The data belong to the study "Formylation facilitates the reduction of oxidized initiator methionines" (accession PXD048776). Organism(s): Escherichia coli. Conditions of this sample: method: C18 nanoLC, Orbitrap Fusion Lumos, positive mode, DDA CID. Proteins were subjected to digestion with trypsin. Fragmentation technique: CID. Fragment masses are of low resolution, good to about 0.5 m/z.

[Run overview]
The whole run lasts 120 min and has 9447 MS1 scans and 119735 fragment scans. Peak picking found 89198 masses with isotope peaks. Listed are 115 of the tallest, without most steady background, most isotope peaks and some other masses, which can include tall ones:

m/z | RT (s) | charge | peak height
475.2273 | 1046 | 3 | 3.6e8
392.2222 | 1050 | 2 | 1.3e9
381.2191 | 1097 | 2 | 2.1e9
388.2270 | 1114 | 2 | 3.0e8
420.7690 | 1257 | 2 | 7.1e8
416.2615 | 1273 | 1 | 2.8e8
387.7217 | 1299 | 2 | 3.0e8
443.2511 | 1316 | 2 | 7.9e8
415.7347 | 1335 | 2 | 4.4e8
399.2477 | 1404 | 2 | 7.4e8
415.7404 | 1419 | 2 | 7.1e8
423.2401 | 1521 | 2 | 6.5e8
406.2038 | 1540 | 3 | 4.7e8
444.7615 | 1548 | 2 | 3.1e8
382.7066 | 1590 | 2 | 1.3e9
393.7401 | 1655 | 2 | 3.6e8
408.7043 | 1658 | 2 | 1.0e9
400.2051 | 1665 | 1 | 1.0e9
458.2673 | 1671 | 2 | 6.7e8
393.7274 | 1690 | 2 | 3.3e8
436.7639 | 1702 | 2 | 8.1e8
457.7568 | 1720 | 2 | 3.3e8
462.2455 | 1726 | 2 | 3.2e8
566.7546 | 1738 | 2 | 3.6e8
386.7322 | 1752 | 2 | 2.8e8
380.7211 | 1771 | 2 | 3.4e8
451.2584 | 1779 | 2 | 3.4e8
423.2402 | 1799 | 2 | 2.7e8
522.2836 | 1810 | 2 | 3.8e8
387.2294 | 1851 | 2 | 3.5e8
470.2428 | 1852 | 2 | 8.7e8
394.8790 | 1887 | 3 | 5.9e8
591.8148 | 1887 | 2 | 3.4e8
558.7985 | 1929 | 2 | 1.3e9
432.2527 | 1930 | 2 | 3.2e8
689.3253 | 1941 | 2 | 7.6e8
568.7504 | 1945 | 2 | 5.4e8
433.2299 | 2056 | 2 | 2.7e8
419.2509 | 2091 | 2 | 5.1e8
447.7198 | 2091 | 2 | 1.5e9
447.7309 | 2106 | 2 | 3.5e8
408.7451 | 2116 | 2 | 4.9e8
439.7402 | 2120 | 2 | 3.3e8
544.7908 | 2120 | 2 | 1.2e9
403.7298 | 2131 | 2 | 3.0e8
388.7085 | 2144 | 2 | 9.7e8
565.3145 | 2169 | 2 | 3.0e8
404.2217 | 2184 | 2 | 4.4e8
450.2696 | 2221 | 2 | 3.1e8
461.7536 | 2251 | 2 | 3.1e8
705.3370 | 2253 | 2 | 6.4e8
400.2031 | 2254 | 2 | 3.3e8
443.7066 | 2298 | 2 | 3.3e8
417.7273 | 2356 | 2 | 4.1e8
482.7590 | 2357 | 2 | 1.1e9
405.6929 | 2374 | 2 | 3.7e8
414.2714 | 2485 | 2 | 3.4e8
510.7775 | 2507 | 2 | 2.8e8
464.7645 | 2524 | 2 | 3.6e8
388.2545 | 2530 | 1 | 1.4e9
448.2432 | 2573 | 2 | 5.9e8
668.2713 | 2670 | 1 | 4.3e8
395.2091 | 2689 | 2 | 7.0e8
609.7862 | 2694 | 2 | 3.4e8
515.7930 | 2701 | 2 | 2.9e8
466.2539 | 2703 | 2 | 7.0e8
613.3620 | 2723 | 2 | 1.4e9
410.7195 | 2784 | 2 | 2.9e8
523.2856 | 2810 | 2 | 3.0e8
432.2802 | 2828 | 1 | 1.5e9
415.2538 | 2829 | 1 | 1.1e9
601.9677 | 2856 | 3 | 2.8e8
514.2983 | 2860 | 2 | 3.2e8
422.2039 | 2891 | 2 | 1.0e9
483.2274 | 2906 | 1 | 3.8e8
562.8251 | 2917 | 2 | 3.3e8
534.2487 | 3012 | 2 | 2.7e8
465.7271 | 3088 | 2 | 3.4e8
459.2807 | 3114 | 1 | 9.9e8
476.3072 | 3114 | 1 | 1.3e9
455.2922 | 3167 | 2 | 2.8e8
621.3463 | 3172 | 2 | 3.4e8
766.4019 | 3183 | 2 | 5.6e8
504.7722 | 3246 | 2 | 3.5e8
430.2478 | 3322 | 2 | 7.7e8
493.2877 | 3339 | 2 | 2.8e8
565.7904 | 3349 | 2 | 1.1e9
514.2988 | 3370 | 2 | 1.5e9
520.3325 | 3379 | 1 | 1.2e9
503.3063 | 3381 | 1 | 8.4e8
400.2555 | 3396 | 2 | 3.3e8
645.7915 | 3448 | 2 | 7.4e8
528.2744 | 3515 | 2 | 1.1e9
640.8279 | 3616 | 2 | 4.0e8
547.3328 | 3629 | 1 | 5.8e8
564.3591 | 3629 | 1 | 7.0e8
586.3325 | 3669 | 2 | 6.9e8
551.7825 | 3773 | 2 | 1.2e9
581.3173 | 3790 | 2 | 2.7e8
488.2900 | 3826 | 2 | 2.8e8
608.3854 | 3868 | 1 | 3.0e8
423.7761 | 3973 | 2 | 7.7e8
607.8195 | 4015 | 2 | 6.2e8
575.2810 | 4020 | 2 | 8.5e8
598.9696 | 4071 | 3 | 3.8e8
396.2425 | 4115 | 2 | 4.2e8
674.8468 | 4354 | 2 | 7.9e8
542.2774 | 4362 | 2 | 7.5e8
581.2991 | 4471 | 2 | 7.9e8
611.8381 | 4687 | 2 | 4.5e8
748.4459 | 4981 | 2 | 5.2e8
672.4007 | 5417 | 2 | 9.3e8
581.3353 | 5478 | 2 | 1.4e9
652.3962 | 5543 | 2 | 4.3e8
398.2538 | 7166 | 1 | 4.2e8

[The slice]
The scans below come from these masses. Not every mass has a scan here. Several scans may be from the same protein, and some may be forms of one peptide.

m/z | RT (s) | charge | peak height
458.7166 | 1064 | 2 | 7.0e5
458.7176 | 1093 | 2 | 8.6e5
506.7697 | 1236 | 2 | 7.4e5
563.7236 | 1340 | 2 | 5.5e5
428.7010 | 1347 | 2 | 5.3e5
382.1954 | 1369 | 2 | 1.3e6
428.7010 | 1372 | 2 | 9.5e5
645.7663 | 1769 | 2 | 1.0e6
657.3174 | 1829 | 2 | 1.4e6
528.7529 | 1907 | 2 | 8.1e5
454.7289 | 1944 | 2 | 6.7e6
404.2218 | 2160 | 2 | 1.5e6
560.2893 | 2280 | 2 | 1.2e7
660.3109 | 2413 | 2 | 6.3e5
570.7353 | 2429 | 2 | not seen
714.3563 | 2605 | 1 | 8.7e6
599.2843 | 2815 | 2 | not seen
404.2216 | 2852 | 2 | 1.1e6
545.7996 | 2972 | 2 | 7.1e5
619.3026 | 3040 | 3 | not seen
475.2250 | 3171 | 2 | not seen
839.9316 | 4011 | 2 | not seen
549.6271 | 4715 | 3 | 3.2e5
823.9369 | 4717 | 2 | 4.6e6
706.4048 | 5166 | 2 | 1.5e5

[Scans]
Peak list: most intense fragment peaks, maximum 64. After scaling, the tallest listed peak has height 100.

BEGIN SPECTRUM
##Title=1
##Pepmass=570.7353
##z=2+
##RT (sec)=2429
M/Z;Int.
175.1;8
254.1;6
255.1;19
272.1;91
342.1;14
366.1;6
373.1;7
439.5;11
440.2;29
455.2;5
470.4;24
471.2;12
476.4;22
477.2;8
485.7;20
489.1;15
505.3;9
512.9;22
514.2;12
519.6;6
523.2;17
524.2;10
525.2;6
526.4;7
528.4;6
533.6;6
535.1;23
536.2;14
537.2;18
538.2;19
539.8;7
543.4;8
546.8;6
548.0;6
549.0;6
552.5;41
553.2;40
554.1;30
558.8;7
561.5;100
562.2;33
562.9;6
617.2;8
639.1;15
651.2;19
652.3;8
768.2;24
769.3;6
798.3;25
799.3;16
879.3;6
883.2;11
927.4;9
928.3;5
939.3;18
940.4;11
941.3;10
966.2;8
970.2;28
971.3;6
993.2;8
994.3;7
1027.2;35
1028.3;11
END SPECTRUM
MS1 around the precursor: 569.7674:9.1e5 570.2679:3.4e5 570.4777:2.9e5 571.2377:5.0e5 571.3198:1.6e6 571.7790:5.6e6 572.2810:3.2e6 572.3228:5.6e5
Likeliest peptide: IGSDEM[Dioxidation]WDR
Match probability: 85%
Other candidates: IGSDEMW[Dioxidation]DR, probability 5%
These differ only in where the modification sits.
From: Threonine--tRNA ligase (thrS, Q8XE27)
What each peak is (first sequence): y(1) (175.1), b(4) (373.1), y(7)^2+ (485.7), y(8)-H2O^2+ (505.3), y(8)^2+ (514.2), p-H2O^2+ (561.5), y(4) (639.1), y(5) (768.2), y(5) iso1 (769.3), y(6) (883.2), b(8) (966.2), y(7) (970.2), y(7) iso1 (971.3), y(8) (1027.2), y(8) iso1 (1028.3)

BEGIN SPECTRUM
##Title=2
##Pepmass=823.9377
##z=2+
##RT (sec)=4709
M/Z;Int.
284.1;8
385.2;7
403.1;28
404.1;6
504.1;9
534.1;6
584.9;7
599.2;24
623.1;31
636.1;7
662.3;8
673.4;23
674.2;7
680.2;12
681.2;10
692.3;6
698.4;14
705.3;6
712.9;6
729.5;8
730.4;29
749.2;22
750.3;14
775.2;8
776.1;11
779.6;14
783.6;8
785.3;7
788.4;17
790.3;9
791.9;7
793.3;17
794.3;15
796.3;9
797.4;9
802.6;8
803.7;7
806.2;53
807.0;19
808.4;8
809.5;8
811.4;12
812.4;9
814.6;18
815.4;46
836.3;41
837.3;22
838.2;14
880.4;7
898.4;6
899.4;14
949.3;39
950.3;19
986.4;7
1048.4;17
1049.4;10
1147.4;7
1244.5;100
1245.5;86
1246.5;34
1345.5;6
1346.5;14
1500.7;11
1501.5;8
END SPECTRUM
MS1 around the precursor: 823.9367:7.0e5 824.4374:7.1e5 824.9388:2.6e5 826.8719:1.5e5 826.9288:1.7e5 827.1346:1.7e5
Likeliest peptide: STLTPVVISNMDEIK
Match probability: 99%
From: PTS system glucose-specific EIIA component (crr, P69783)
What each peak is: b(3)-H2O (284.1), b(4)-H2O (385.2), b(4) (403.1), b(4) iso1 (404.1), y(4) (504.1), b(6) (599.2), y(11)^2+ (623.1), y(12)^2+ (673.4), b(7)-H2O (680.2), b(7) (698.4), y(6) (749.2), y(6) iso1 (750.3), b(8)-H2O (793.3), b(8) (811.4), y(7) (836.3), y(7) iso1 (837.3), b(9)-H2O (880.4), b(9) (898.4), y(8) (949.3), y(8) iso1 (950.3), y(9) (1048.4), y(9) iso1 (1049.4), y(10) (1147.4), y(11) (1244.5), y(11) iso1 (1245.5), y(12) (1345.5), b(14) (1500.7), b(14) iso1 (1501.5)

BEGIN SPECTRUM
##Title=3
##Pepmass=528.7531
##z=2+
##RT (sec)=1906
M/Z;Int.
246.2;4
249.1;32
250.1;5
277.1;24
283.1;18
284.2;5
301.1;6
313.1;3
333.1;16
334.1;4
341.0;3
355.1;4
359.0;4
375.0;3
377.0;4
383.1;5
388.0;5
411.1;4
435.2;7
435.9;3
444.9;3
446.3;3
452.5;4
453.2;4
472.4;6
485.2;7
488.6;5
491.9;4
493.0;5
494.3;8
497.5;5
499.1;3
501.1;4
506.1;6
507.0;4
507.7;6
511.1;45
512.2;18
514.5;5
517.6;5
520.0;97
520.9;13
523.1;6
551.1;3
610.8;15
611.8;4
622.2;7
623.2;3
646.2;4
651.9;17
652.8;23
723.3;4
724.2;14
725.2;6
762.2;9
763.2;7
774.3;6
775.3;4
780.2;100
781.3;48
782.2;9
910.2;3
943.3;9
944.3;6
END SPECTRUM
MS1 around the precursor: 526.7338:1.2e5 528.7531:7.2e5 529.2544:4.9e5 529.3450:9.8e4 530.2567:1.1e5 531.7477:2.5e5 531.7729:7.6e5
Likeliest peptide: IYGTAW[Dioxidation]ADK
Match probability: 90%
From: Threonine--tRNA ligase (thrS, Q8XE27)
What each peak is: a(2) (249.1), b(2) (277.1), y(3) (333.1), b(4) (435.2), b(5) (506.1), p-H2O^2+ (520.0), y(4) (551.1), y(5) (622.2), y(5) iso1 (623.2), y(6) (723.3), b(6) (724.2), b(6) iso1 (725.2), y(7)-H2O (762.2), y(7) (780.2), y(7) iso1 (781.3), b(8) (910.2), y(8) (943.3), y(8) iso1 (944.3)

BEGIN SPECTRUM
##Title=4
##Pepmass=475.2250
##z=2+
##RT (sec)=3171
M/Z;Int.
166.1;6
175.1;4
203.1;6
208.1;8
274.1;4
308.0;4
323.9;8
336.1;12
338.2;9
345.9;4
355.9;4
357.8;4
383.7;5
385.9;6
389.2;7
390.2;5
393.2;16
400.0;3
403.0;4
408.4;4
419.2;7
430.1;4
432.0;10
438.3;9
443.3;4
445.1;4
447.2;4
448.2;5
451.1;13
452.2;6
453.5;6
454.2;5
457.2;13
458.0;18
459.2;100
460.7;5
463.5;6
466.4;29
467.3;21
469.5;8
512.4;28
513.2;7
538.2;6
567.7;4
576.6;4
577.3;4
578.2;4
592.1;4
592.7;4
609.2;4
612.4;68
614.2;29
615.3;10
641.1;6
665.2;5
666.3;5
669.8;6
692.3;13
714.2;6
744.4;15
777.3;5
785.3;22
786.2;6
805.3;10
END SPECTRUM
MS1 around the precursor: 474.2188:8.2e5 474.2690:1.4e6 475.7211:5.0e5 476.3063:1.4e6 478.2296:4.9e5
Likeliest peptide: DGYYLYR
Match probability: 95%
From: Thiol:disulfide interchange protein DsbD (dsbD, P58162)
What each peak is: y(1) (175.1), b(3) (336.1), y(2) (338.2), y(3) (451.1), p-H2O^2+ (466.4), b(5) (612.4), y(4) (614.2), y(4) iso1 (615.3), y(5) (777.3)

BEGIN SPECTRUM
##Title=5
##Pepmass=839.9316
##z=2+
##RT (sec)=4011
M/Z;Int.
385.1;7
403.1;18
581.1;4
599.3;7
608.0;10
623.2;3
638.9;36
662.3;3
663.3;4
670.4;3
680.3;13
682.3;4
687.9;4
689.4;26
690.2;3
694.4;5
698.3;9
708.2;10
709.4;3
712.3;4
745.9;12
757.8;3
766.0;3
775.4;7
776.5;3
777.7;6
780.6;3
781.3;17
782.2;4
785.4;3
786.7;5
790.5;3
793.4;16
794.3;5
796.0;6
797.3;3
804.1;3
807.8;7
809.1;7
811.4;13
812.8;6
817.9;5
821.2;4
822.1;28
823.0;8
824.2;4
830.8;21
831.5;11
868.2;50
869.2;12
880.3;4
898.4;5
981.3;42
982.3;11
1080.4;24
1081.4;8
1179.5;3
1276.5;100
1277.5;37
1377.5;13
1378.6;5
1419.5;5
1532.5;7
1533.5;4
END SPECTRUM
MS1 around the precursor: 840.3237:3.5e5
Compared with scan 2, the neutral mass is about 31.99 Da heavier. The peaks in common include that scan's b(4), b(6), b(7), b(8) and b(9). Shifted by that mass: scan 2's b(14) to 1532.5, y(6) to 781.3, y(7) to 868.2, y(8) to 981.3, y(9) to 1080.4.
Likeliest peptide: STLTPVVISNM[Dioxidation]DEIK
Match probability: 85%
From: PTS system glucose-specific EIIA component (crr, P69783)
What each peak is: b(4)-H2O (385.1), b(4) (403.1), b(6) (599.3), y(11)^2+ (638.9), a(7) (670.4), b(7)-H2O (680.3), y(12)^2+ (689.4), b(7) (698.3), y(13)^2+ (745.9), y(6) (781.3), y(6) iso1 (782.2), b(8)-H2O (793.4), b(8)-H2O iso1 (794.3), b(8) (811.4), p-H2O^2+ (830.8), y(7) (868.2), y(7) iso1 (869.2), b(9)-H2O (880.3), b(9) (898.4), y(8) (981.3), y(8) iso1 (982.3), y(9) (1080.4), y(9) iso1 (1081.4), y(10) (1179.5), y(11) (1276.5), y(11) iso1 (1277.5), y(12) (1377.5), y(12) iso1 (1378.6), b(13) (1419.5), b(14) (1532.5), b(14) iso1 (1533.5)

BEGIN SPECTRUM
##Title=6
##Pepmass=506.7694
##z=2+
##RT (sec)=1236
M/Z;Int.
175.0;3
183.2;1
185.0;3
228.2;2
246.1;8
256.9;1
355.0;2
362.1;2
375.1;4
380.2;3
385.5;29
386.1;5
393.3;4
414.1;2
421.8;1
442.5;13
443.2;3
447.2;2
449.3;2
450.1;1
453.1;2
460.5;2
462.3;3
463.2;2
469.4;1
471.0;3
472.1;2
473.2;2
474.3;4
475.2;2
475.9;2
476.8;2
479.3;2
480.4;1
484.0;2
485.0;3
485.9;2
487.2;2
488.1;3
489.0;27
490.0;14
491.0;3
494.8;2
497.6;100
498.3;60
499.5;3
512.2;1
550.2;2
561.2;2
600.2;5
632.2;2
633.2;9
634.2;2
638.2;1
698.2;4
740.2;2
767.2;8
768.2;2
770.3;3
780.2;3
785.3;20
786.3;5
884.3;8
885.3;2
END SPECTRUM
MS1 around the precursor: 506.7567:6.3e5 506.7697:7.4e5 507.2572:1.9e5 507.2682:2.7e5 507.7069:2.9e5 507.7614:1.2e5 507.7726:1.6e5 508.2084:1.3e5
Likeliest peptide: KVSWHEAR
Match probability: 99%
From: Threonine--tRNA ligase (thrS, Q8XE27)
What each peak is: y(1) (175.0), y(2) (246.1), y(3) (375.1), y(7)^2+ (442.5), p-H2O^2+ (497.6), y(5) (698.2), y(6) (785.3), y(6) iso1 (786.3), y(7) (884.3), y(7) iso1 (885.3)

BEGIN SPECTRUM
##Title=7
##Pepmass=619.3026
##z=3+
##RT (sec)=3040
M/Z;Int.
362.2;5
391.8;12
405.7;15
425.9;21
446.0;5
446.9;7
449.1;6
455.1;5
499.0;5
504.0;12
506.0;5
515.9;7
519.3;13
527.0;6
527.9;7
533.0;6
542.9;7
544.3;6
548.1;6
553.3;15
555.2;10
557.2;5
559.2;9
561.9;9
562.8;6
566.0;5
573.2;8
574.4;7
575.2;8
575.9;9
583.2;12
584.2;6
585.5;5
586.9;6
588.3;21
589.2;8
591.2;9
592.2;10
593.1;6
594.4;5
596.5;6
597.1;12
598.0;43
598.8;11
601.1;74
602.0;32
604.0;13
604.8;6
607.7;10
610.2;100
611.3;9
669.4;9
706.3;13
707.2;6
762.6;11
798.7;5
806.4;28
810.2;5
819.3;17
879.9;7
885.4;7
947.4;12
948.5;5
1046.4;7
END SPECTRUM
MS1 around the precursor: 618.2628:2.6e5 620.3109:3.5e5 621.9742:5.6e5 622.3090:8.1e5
Likeliest peptide: PM[Oxidation]NC[Carbamidomethyl]PGHVQIFNQGLK
Match probability: 95%
From: Threonine--tRNA ligase (thrS, Q8XE27)
What each peak is: b(7)^2+ (405.7), b(8)^2+ (455.1), b(9)^2+ (519.3), y(5) (559.2), b(10)^2+ (575.9), y(10)^2+ (592.2), y(12)^2+ (669.4), y(6) or b(12)^2+ (706.3), y(14)^2+ (806.4), b(7) (810.2), y(7) (819.3), y(15)^2+ (879.9), y(8) (947.4), y(8) iso1 (948.5), y(9) (1046.4)

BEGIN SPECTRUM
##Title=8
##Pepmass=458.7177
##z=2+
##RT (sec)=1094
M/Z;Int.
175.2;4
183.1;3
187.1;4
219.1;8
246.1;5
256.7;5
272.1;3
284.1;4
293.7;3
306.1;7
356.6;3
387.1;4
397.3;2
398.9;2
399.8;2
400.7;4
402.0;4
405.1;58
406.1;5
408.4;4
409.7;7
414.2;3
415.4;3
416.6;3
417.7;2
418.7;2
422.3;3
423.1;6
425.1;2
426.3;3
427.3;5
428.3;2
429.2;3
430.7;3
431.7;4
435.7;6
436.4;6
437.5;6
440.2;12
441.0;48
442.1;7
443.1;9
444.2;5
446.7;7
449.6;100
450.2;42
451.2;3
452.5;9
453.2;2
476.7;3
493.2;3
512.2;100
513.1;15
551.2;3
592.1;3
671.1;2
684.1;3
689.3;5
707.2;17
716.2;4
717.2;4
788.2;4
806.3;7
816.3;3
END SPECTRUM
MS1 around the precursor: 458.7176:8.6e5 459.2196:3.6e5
Likeliest peptide: VSW[Dioxidation]HEAR
Match probability: 65%
From: Threonine--tRNA ligase (thrS, Q8XE27), if the peptide is right
What each peak is: y(1) (175.2), b(2) (187.1), y(2) (246.1), b(3) (405.1), b(3) iso1 (406.1), p-H2O^2+ (449.6), y(4) (512.2), y(4) iso1 (513.1)

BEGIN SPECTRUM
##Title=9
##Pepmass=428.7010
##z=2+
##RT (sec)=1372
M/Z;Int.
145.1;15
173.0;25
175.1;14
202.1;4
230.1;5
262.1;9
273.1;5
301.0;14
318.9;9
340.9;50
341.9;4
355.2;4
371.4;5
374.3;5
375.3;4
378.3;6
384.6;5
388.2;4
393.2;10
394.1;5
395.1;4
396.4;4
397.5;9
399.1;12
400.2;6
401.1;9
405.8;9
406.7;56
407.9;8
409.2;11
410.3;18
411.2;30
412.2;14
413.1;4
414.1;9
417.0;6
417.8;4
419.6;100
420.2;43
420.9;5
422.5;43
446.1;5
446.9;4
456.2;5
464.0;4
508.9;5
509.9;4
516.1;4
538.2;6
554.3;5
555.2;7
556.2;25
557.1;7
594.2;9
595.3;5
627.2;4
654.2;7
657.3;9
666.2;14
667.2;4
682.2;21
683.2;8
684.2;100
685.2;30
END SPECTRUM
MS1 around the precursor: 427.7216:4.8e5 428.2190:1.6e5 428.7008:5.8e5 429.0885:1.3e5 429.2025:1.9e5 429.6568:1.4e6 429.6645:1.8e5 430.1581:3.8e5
Likeliest peptide: TAGAYW[Dioxidation]R
Match probability: 90%
From: Threonine--tRNA ligase (thrS, Q8XE27)
What each peak is: a(2) (145.1), b(2) (173.0), y(1) (175.1), a(3) (202.1), b(3) (230.1), b(4) (301.0), y(2) (393.2), p-H2O^2+ (419.6), b(5)-H2O (446.1), y(3)-H2O (538.2), y(3) (556.2), y(3) iso1 (557.1), y(4) (627.2), a(6) (654.2), y(5)-H2O (666.2), b(6) (682.2), b(6) iso1 (683.2), y(5) (684.2), y(5) iso1 (685.2)

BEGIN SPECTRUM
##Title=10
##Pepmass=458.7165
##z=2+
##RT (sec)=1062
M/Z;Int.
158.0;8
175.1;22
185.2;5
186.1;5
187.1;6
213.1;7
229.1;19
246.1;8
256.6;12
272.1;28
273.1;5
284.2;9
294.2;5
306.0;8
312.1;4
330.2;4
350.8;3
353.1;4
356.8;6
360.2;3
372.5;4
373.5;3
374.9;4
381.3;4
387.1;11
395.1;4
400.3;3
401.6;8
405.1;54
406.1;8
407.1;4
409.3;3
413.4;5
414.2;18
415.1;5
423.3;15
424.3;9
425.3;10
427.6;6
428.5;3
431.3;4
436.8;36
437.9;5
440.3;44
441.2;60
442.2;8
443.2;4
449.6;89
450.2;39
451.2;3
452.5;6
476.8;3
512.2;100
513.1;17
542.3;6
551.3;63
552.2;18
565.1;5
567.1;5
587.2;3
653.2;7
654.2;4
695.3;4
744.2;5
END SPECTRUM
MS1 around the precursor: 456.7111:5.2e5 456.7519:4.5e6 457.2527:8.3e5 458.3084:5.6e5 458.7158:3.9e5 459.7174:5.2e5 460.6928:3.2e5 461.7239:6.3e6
Likeliest peptide: VSW[Dioxidation]HEAR
Match probability: 90%
From: Threonine--tRNA ligase (thrS, Q8XE27)
What each peak is: y(1)-NH3 (158.0), y(1) (175.1), b(2) (187.1), y(2)-NH3 (229.1), y(2) (246.1), y(4)^2+ (256.6), b(3)-H2O (387.1), b(3) (405.1), b(3) iso1 (406.1), p-H2O^2+ (449.6), y(4) (512.2), y(4) iso1 (513.1), b(4) (542.3), b(5)-H2O (653.2), b(5)-H2O iso1 (654.2)

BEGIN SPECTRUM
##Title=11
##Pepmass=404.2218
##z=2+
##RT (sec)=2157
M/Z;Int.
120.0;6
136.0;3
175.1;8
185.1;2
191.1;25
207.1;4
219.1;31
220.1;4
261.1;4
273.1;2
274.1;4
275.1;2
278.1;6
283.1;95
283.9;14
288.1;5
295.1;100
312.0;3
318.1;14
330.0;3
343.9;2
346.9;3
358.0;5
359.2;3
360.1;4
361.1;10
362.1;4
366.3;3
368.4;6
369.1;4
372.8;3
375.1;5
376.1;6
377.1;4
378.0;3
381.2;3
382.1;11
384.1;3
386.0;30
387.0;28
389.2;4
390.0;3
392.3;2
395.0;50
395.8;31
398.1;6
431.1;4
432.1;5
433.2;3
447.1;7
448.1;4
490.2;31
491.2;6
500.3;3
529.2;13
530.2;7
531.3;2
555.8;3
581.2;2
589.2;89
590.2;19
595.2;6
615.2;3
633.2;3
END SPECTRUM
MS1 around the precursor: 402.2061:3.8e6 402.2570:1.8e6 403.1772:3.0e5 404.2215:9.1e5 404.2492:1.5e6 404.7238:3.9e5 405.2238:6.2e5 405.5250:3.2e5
Likeliest peptide: AFVESVR
Match probability: 99%
From: IMPACT family member YigZ (yigZ, P27862)
What each peak is: imm. F (120.0), y(1) (175.1), a(2) (191.1), b(2) (219.1), y(2) (274.1), y(5)^2+ (295.1), b(3) (318.1), y(3) (361.1), p-H2O^2+ (395.0), b(4) (447.1), y(4) (490.2), y(4) iso1 (491.2), y(5) (589.2), y(5) iso1 (590.2), b(6) (633.2)

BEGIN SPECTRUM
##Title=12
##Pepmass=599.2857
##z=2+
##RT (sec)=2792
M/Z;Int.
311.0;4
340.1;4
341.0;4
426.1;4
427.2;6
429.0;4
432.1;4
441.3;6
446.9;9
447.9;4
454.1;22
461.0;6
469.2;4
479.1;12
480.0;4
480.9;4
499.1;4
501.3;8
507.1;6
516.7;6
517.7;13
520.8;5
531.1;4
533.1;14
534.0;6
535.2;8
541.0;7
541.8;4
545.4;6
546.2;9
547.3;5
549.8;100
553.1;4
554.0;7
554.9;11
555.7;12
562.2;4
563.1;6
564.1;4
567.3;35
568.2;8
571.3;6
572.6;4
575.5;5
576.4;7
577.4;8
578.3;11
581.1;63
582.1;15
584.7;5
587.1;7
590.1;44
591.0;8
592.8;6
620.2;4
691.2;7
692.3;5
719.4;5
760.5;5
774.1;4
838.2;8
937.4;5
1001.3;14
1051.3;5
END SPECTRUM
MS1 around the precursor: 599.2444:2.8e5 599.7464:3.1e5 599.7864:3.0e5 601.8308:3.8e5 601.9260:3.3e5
Likeliest peptide: VPYM[Oxidation]LVC[Carbamidomethyl]GDK
Match probability: 99%
From: Threonine--tRNA ligase (thrS, Q8XE27)
What each peak is: y(4) (479.1), y(4) iso1 (480.0), y(8)^2+ (501.3), b(4) (507.1), y(9)^2+ (549.8), y(5) (578.3), p-H2O^2+ (590.1), b(5) (620.2), y(6) (691.2), b(6) (719.4), y(7) (838.2), y(8) (1001.3), b(9) (1051.3)

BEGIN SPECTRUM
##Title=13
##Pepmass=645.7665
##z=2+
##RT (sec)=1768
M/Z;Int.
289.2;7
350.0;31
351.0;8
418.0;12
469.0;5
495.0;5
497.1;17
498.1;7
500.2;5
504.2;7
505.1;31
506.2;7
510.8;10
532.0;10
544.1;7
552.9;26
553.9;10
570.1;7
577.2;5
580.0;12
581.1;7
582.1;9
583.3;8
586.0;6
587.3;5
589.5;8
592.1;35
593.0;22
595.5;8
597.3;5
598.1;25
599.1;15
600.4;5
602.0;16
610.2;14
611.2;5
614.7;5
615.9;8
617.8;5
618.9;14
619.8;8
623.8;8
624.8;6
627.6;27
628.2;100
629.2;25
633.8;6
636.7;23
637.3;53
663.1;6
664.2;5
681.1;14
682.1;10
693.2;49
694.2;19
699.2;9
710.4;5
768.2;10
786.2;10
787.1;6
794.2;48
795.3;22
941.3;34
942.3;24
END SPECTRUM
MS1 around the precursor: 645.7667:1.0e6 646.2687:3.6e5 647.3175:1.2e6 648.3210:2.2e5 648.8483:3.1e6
Likeliest peptide: DAM[Dioxidation]FTTSSENR
Match probability: 90%
From: Threonine--tRNA ligase (thrS, Q8XE27)
What each peak is: b(3) (350.0), b(3) iso1 (351.0), y(3) (418.0), a(4) (469.0), b(4) (497.1), b(4) iso1 (498.1), y(4) (505.1), y(4) iso1 (506.2), y(9)^2+ (552.9), b(5)-H2O (580.0), y(5) (592.1), b(5) (598.1), p-H2O^2+ (636.7), b(6)-H2O (681.1), y(6) (693.2), y(6) iso1 (694.2), b(6) (699.2), b(7)-H2O (768.2), b(7) (786.2), b(7) iso1 (787.1), y(7) (794.2), y(7) iso1 (795.3), y(8) (941.3), y(8) iso1 (942.3)

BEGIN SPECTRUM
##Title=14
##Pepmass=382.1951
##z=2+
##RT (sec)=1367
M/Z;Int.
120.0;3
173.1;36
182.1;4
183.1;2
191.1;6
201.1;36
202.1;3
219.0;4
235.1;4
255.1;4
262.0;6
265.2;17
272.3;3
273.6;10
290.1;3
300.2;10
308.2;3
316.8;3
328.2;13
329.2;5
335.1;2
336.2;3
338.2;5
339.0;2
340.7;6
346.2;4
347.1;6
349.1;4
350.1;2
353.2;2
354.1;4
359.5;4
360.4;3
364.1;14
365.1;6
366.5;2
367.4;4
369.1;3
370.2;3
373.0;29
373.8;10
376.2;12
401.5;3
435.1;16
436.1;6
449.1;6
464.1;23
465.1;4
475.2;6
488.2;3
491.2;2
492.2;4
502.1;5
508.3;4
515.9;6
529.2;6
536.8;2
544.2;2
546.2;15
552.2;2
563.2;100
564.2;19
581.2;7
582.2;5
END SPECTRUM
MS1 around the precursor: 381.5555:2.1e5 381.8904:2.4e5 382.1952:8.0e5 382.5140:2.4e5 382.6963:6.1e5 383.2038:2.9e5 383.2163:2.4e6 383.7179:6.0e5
Likeliest peptide: SLVSDDK
Match probability: 30%
From: PTS system glucose-specific EIIA component (crr, P69783), if the peptide is right
What each peak is: a(2) (173.1), b(2) (201.1), y(2) (262.0), b(3) (300.2), b(4)-H2O (369.1), p-H2O^2+ (373.0), y(4) (464.1), y(4) iso1 (465.1), y(5)-NH3 (546.2), y(5) (563.2), y(5) iso1 (564.2)

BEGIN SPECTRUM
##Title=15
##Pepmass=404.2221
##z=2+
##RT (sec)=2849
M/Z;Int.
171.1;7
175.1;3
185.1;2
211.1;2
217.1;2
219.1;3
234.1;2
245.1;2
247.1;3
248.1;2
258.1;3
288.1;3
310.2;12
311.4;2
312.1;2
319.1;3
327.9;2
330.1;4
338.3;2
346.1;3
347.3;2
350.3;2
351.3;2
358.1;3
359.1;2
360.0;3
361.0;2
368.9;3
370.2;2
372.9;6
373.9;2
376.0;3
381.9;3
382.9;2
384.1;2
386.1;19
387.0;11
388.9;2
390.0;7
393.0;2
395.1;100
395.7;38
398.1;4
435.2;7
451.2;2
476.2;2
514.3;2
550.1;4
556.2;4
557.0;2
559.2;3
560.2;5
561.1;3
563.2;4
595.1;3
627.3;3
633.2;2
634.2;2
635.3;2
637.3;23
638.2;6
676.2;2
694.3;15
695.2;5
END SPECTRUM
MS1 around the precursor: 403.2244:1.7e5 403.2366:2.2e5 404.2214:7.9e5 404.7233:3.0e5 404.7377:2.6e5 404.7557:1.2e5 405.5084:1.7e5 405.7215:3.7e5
Likeliest peptide: LGSDFIR
Match probability: 99%
From: Transcriptional regulatory protein QseB (qseB, Q8XBS3)
What each peak is: b(2) (171.1), y(1) (175.1), b(3) (258.1), y(2) (288.1), y(5)-H2O^2+ (310.2), p-H2O^2+ (395.1), y(3) (435.2), y(4) (550.1), y(5) (637.3), y(5) iso1 (638.2), y(6) (694.3), y(6) iso1 (695.2)

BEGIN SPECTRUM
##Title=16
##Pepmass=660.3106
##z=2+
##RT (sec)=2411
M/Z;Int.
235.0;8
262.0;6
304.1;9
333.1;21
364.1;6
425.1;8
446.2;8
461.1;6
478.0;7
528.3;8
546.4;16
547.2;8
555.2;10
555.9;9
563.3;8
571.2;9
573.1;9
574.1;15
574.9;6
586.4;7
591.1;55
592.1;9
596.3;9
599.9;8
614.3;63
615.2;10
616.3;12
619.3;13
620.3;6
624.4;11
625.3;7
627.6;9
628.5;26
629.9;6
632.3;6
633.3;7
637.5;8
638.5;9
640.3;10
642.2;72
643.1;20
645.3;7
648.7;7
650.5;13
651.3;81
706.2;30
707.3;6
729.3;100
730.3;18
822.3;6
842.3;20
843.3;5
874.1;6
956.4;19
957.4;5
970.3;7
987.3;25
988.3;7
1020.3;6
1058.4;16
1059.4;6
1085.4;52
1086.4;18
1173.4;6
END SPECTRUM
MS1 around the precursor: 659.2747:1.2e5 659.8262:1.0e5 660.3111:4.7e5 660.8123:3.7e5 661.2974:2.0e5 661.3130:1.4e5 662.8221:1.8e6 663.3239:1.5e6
Likeliest peptide: SM[Oxidation]ENIDPALADK
Match probability: 99%
From: Multidrug resistance protein MdtK (mdtK, P58164)
What each peak is: b(2) (235.0), y(2) (262.0), y(3) (333.1), b(3) (364.1), y(4) (446.2), b(4)-NH3 (461.1), b(4) (478.0), a(5) (563.3), b(5)-H2O (573.1), b(5)-NH3 (574.1), b(5)-NH3 iso1 (574.9), b(5) (591.1), b(5) iso1 (592.1), y(6)-H2O (596.3), y(6) (614.3), y(6) iso1 (615.2), p-H2O^2+ (651.3), b(6) (706.2), b(6) iso1 (707.3), y(7) (729.3), y(7) iso1 (730.3), y(8) (842.3), y(8) iso1 (843.3), b(8) (874.1), y(9) (956.4), y(9) iso1 (957.4), b(9)-NH3 (970.3), b(9) (987.3), b(9) iso1 (988.3), b(10) (1058.4), b(10) iso1 (1059.4), y(10) (1085.4), y(10) iso1 (1086.4), b(11) (1173.4)

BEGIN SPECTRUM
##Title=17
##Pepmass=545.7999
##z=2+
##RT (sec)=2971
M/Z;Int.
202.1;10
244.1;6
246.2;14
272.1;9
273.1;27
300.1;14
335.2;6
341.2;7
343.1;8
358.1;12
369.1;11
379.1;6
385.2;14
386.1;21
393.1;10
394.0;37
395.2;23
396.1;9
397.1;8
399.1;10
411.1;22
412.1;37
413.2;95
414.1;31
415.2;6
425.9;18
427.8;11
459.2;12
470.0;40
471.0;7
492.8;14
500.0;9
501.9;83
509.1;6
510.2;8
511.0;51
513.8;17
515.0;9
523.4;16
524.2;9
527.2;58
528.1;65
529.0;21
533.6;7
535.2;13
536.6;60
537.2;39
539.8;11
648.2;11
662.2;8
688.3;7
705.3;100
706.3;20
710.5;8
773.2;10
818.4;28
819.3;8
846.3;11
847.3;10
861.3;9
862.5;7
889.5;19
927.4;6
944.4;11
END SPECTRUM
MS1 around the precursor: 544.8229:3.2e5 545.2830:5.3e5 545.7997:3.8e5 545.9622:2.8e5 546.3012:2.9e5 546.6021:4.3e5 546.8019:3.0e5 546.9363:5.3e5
Likeliest peptide: SNAIGLM[Oxidation]QLK
Match probability: 99%
From: Endo-type membrane-bound lytic murein transglycosylase A (emtA, Q8XDJ7)
What each peak is: b(2) (202.1), b(3) (273.1), a(4) (358.1), b(4)-NH3 (369.1), b(4) (386.1), y(4) (535.2), p-H2O^2+ (536.6), y(5) (648.2), y(6)-NH3 (688.3), y(6) (705.3), y(6) iso1 (706.3), y(7) (818.4), y(7) iso1 (819.3), y(8) (889.5), b(9)-NH3 (927.4), b(9) (944.4)

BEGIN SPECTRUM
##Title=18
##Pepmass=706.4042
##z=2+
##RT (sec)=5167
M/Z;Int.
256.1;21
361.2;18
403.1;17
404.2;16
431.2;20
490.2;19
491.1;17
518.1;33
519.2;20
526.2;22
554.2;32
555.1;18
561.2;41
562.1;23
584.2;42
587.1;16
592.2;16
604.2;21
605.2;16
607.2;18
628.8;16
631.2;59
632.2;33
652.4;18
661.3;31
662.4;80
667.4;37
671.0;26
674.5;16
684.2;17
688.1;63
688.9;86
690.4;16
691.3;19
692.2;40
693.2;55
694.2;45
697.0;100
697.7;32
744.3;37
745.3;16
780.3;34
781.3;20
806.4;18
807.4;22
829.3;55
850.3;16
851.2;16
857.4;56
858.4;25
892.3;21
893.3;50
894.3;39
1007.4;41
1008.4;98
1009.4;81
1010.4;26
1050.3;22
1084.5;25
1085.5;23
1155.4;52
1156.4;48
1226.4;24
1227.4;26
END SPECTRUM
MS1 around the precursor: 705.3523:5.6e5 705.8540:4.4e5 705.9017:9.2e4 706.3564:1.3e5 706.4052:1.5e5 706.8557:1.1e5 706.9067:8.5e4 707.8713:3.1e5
Likeliest peptide: YYGGILLGTGGLVK selected as M+1
Match probability: 45%
From: IMPACT family member YigZ (yigZ, P27862), if the peptide is right
What each peak is: a(5) (526.2), b(5) (554.2), y(7) (631.2), b(6) (667.4), p-H2O^2+ (697.0), y(8) (744.3), y(8) iso1 (745.3), b(7) (780.3), b(7) iso1 (781.3), y(9) (857.4), y(9) iso1 (858.4), y(12) (1084.5)

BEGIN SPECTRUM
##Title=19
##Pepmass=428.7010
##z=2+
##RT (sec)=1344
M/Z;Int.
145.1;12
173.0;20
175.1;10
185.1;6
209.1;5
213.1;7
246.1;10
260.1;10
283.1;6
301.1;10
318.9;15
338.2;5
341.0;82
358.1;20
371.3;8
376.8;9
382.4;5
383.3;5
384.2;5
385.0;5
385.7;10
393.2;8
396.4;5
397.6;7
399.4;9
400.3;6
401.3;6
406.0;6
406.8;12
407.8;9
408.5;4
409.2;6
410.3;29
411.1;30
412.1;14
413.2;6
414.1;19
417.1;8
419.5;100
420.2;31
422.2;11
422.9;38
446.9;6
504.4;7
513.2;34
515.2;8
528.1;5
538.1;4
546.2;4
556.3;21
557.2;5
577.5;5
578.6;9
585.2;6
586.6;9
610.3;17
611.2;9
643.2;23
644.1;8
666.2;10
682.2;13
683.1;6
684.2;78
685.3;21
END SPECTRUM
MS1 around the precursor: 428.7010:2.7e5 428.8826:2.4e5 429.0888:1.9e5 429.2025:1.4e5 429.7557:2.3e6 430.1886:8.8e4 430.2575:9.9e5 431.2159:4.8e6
Same precursor as scan 9 and at about the same time. Shared peaks include scan 9's b(2), b(4), b(6), y(1), y(2), y(3) and y(5).
Likeliest peptide: TAGAYW[Dioxidation]R
Match probability: 90%
From: Threonine--tRNA ligase (thrS, Q8XE27)
What each peak is: a(2) (145.1), b(2) (173.0), y(1) (175.1), b(4)-H2O (283.1), b(4) (301.1), y(2) (393.2), p-H2O^2+ (419.5), y(3) (556.3), y(3) iso1 (557.2), y(4)-NH3 (610.3), b(6) (682.2), b(6) iso1 (683.1), y(5) (684.2), y(5) iso1 (685.3)

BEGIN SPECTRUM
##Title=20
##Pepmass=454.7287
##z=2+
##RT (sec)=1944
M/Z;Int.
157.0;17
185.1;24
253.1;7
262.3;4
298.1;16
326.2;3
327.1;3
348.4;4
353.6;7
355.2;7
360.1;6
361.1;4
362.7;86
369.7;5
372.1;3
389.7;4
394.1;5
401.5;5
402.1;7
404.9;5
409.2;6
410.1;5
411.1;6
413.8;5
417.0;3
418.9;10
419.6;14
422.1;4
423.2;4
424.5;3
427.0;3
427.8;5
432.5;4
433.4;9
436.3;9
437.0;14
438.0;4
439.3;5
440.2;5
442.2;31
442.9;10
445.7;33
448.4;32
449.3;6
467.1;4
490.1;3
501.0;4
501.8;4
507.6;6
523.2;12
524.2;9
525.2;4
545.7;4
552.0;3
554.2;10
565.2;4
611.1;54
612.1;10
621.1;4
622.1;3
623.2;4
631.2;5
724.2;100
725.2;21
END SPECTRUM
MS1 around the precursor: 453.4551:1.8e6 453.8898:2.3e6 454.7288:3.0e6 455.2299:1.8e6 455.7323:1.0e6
Likeliest peptide: AILGSM[Dioxidation]ER
Match probability: 90%
From: Threonine--tRNA ligase (thrS, Q8XE27)
What each peak is: a(2) or y(1)-H2O (157.0), b(2) (185.1), b(3) (298.1), b(4) (355.2), y(6)^2+ (362.7), b(5) (442.2), p-H2O^2+ (445.7), y(3) (467.1), y(4) (554.2), y(5) (611.1), y(5) iso1 (612.1), y(6) (724.2), y(6) iso1 (725.2)

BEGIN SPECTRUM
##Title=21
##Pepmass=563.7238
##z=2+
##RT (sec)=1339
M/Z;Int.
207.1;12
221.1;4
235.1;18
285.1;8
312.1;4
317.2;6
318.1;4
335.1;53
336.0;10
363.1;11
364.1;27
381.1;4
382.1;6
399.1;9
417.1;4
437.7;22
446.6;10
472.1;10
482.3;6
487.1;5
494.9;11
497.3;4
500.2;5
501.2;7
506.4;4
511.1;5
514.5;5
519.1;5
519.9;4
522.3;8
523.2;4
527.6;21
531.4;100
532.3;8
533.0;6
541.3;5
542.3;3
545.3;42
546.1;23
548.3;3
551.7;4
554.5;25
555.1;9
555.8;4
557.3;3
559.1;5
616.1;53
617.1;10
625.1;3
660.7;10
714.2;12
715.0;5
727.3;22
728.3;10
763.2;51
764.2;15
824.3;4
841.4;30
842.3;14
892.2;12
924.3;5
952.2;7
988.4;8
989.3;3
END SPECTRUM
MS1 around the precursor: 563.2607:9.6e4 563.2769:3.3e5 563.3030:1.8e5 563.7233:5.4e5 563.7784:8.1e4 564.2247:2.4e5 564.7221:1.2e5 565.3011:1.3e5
Likeliest peptide: M[Dioxidation]AEFGSC[Carbamidomethyl]HR
Match probability: 90%
From: Threonine--tRNA ligase (thrS, Q8XE27)
What each peak is: b(2) (235.1), y(2) (312.1), b(3) (364.1), y(6)^2+ (382.1), y(7)-H2O^2+ (437.7), y(7)^2+ (446.6), y(3) (472.1), b(4) (511.1), p-H2O^2+ (554.5), y(4) (559.1), y(5) (616.1), y(5) iso1 (617.1), y(6) (763.2), y(6) iso1 (764.2), y(7) (892.2), b(8) (952.2)

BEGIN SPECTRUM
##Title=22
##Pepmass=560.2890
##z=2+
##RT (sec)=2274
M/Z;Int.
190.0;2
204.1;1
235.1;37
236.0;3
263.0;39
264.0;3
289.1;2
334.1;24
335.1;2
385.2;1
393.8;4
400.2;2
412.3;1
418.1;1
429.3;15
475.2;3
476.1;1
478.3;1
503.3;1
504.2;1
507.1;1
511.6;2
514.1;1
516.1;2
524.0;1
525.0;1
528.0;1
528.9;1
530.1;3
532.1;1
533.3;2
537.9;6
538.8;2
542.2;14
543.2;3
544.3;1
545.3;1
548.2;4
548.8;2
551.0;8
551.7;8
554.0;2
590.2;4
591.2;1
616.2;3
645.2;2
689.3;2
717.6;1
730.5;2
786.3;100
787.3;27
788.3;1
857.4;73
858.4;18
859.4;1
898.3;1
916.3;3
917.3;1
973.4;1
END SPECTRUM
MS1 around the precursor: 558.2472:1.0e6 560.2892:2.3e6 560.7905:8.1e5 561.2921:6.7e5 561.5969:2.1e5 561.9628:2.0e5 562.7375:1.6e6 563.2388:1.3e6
Likeliest peptide: M[Dioxidation]VAPVDGTIGK
Match probability: 90%
From: PTS system glucose-specific EIIA component (crr, P69783)
What each peak is: a(2) (235.1), b(2) (263.0), b(3) (334.1), y(8)^2+ (393.8), y(4)-H2O (400.2), y(9)^2+ (429.3), y(5) (475.2), y(5) iso1 (476.1), b(5) (530.1), y(6) (590.2), y(6) iso1 (591.2), y(8) (786.3), y(8) iso1 (787.3), y(9) (857.4), y(9) iso1 (858.4), b(9) (916.3), b(9) iso1 (917.3)

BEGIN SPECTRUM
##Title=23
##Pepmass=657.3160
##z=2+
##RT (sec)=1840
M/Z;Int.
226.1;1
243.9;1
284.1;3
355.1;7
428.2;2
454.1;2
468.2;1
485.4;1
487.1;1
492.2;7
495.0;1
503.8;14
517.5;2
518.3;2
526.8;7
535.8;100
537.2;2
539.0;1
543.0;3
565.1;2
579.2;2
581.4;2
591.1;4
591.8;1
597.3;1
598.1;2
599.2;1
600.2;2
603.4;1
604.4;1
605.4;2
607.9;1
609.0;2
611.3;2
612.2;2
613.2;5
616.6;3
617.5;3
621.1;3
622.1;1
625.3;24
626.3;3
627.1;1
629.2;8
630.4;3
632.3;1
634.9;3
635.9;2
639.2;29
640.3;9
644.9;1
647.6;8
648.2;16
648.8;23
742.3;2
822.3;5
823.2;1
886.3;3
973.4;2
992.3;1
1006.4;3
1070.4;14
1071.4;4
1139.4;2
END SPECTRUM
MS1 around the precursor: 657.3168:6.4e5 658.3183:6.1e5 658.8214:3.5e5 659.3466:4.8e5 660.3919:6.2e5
Likeliest peptide: NEPSGSLHGLM[Oxidation]R
Match probability: 99%
From: Threonine--tRNA ligase (thrS, Q8XE27)
What each peak is: y(4) (492.2), y(10)-H2O^2+ (526.8), y(10)^2+ (535.8), y(11)^2+ (600.2), y(5) (629.2), y(5) iso1 (630.4), p-H2O^2+ (648.2), y(6) (742.3), b(8) (822.3), b(8) iso1 (823.2), y(8) (886.3), y(10) (1070.4), y(10) iso1 (1071.4)

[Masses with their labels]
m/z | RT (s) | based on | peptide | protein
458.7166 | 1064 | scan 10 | VSW[Dioxidation]HEAR | thrS
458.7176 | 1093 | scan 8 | VSW[Dioxidation]HEAR (uncertain) | thrS, if the peptide is right
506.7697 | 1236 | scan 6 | KVSWHEAR | thrS
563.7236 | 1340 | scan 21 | M[Dioxidation]AEFGSC[Carbamidomethyl]HR | thrS
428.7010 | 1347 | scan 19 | TAGAYW[Dioxidation]R | thrS
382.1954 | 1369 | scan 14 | SLVSDDK (only a guess) | crr, if the peptide is right
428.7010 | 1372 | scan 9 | TAGAYW[Dioxidation]R | thrS
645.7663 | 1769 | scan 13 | DAM[Dioxidation]FTTSSENR | thrS
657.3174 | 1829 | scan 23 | NEPSGSLHGLM[Oxidation]R | thrS
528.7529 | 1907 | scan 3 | IYGTAW[Dioxidation]ADK | thrS
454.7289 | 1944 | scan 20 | AILGSM[Dioxidation]ER | thrS
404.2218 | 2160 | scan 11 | AFVESVR | yigZ
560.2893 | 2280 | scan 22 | M[Dioxidation]VAPVDGTIGK | crr
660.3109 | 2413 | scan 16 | SM[Oxidation]ENIDPALADK | mdtK
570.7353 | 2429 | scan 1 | IGSDEM[Dioxidation]WDR (site uncertain) | thrS
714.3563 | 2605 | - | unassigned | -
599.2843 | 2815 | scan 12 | VPYM[Oxidation]LVC[Carbamidomethyl]GDK | thrS
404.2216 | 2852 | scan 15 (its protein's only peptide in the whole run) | LGSDFIR | qseB (rests on one peptide)
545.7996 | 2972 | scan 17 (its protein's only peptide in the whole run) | SNAIGLM[Oxidation]QLK | emtA (rests on one peptide)
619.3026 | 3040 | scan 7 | PM[Oxidation]NC[Carbamidomethyl]PGHVQIFNQGLK | thrS
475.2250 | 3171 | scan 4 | DGYYLYR | dsbD
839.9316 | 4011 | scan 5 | STLTPVVISNM[Dioxidation]DEIK | crr
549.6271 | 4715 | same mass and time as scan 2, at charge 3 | STLTPVVISNMDEIK | crr
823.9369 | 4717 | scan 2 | STLTPVVISNMDEIK | crr
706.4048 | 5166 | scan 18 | YYGGILLGTGGLVK selected as M+1 (only a guess) | yigZ, if the peptide is right

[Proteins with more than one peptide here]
- Scans 1, 3, 6, 7, 9, 10, 12, 13, 19, 20, 21 and 23: 11 peptides of Threonine--tRNA ligase (thrS, Q8XE27). These scans cover residues 138-145, 201-207, 218-226, 315-325, 331-346, 355-375, 428-436, 513-520 and 590-599 of its 642 residues. Scan 8 may belong here too.
- Scans 2, 5 and 22: 2 peptides of PTS system glucose-specific EIIA component (crr, P69783). These scans cover residues 60-70 and 134-148 of its 169 residues. Scan 14 may belong here too.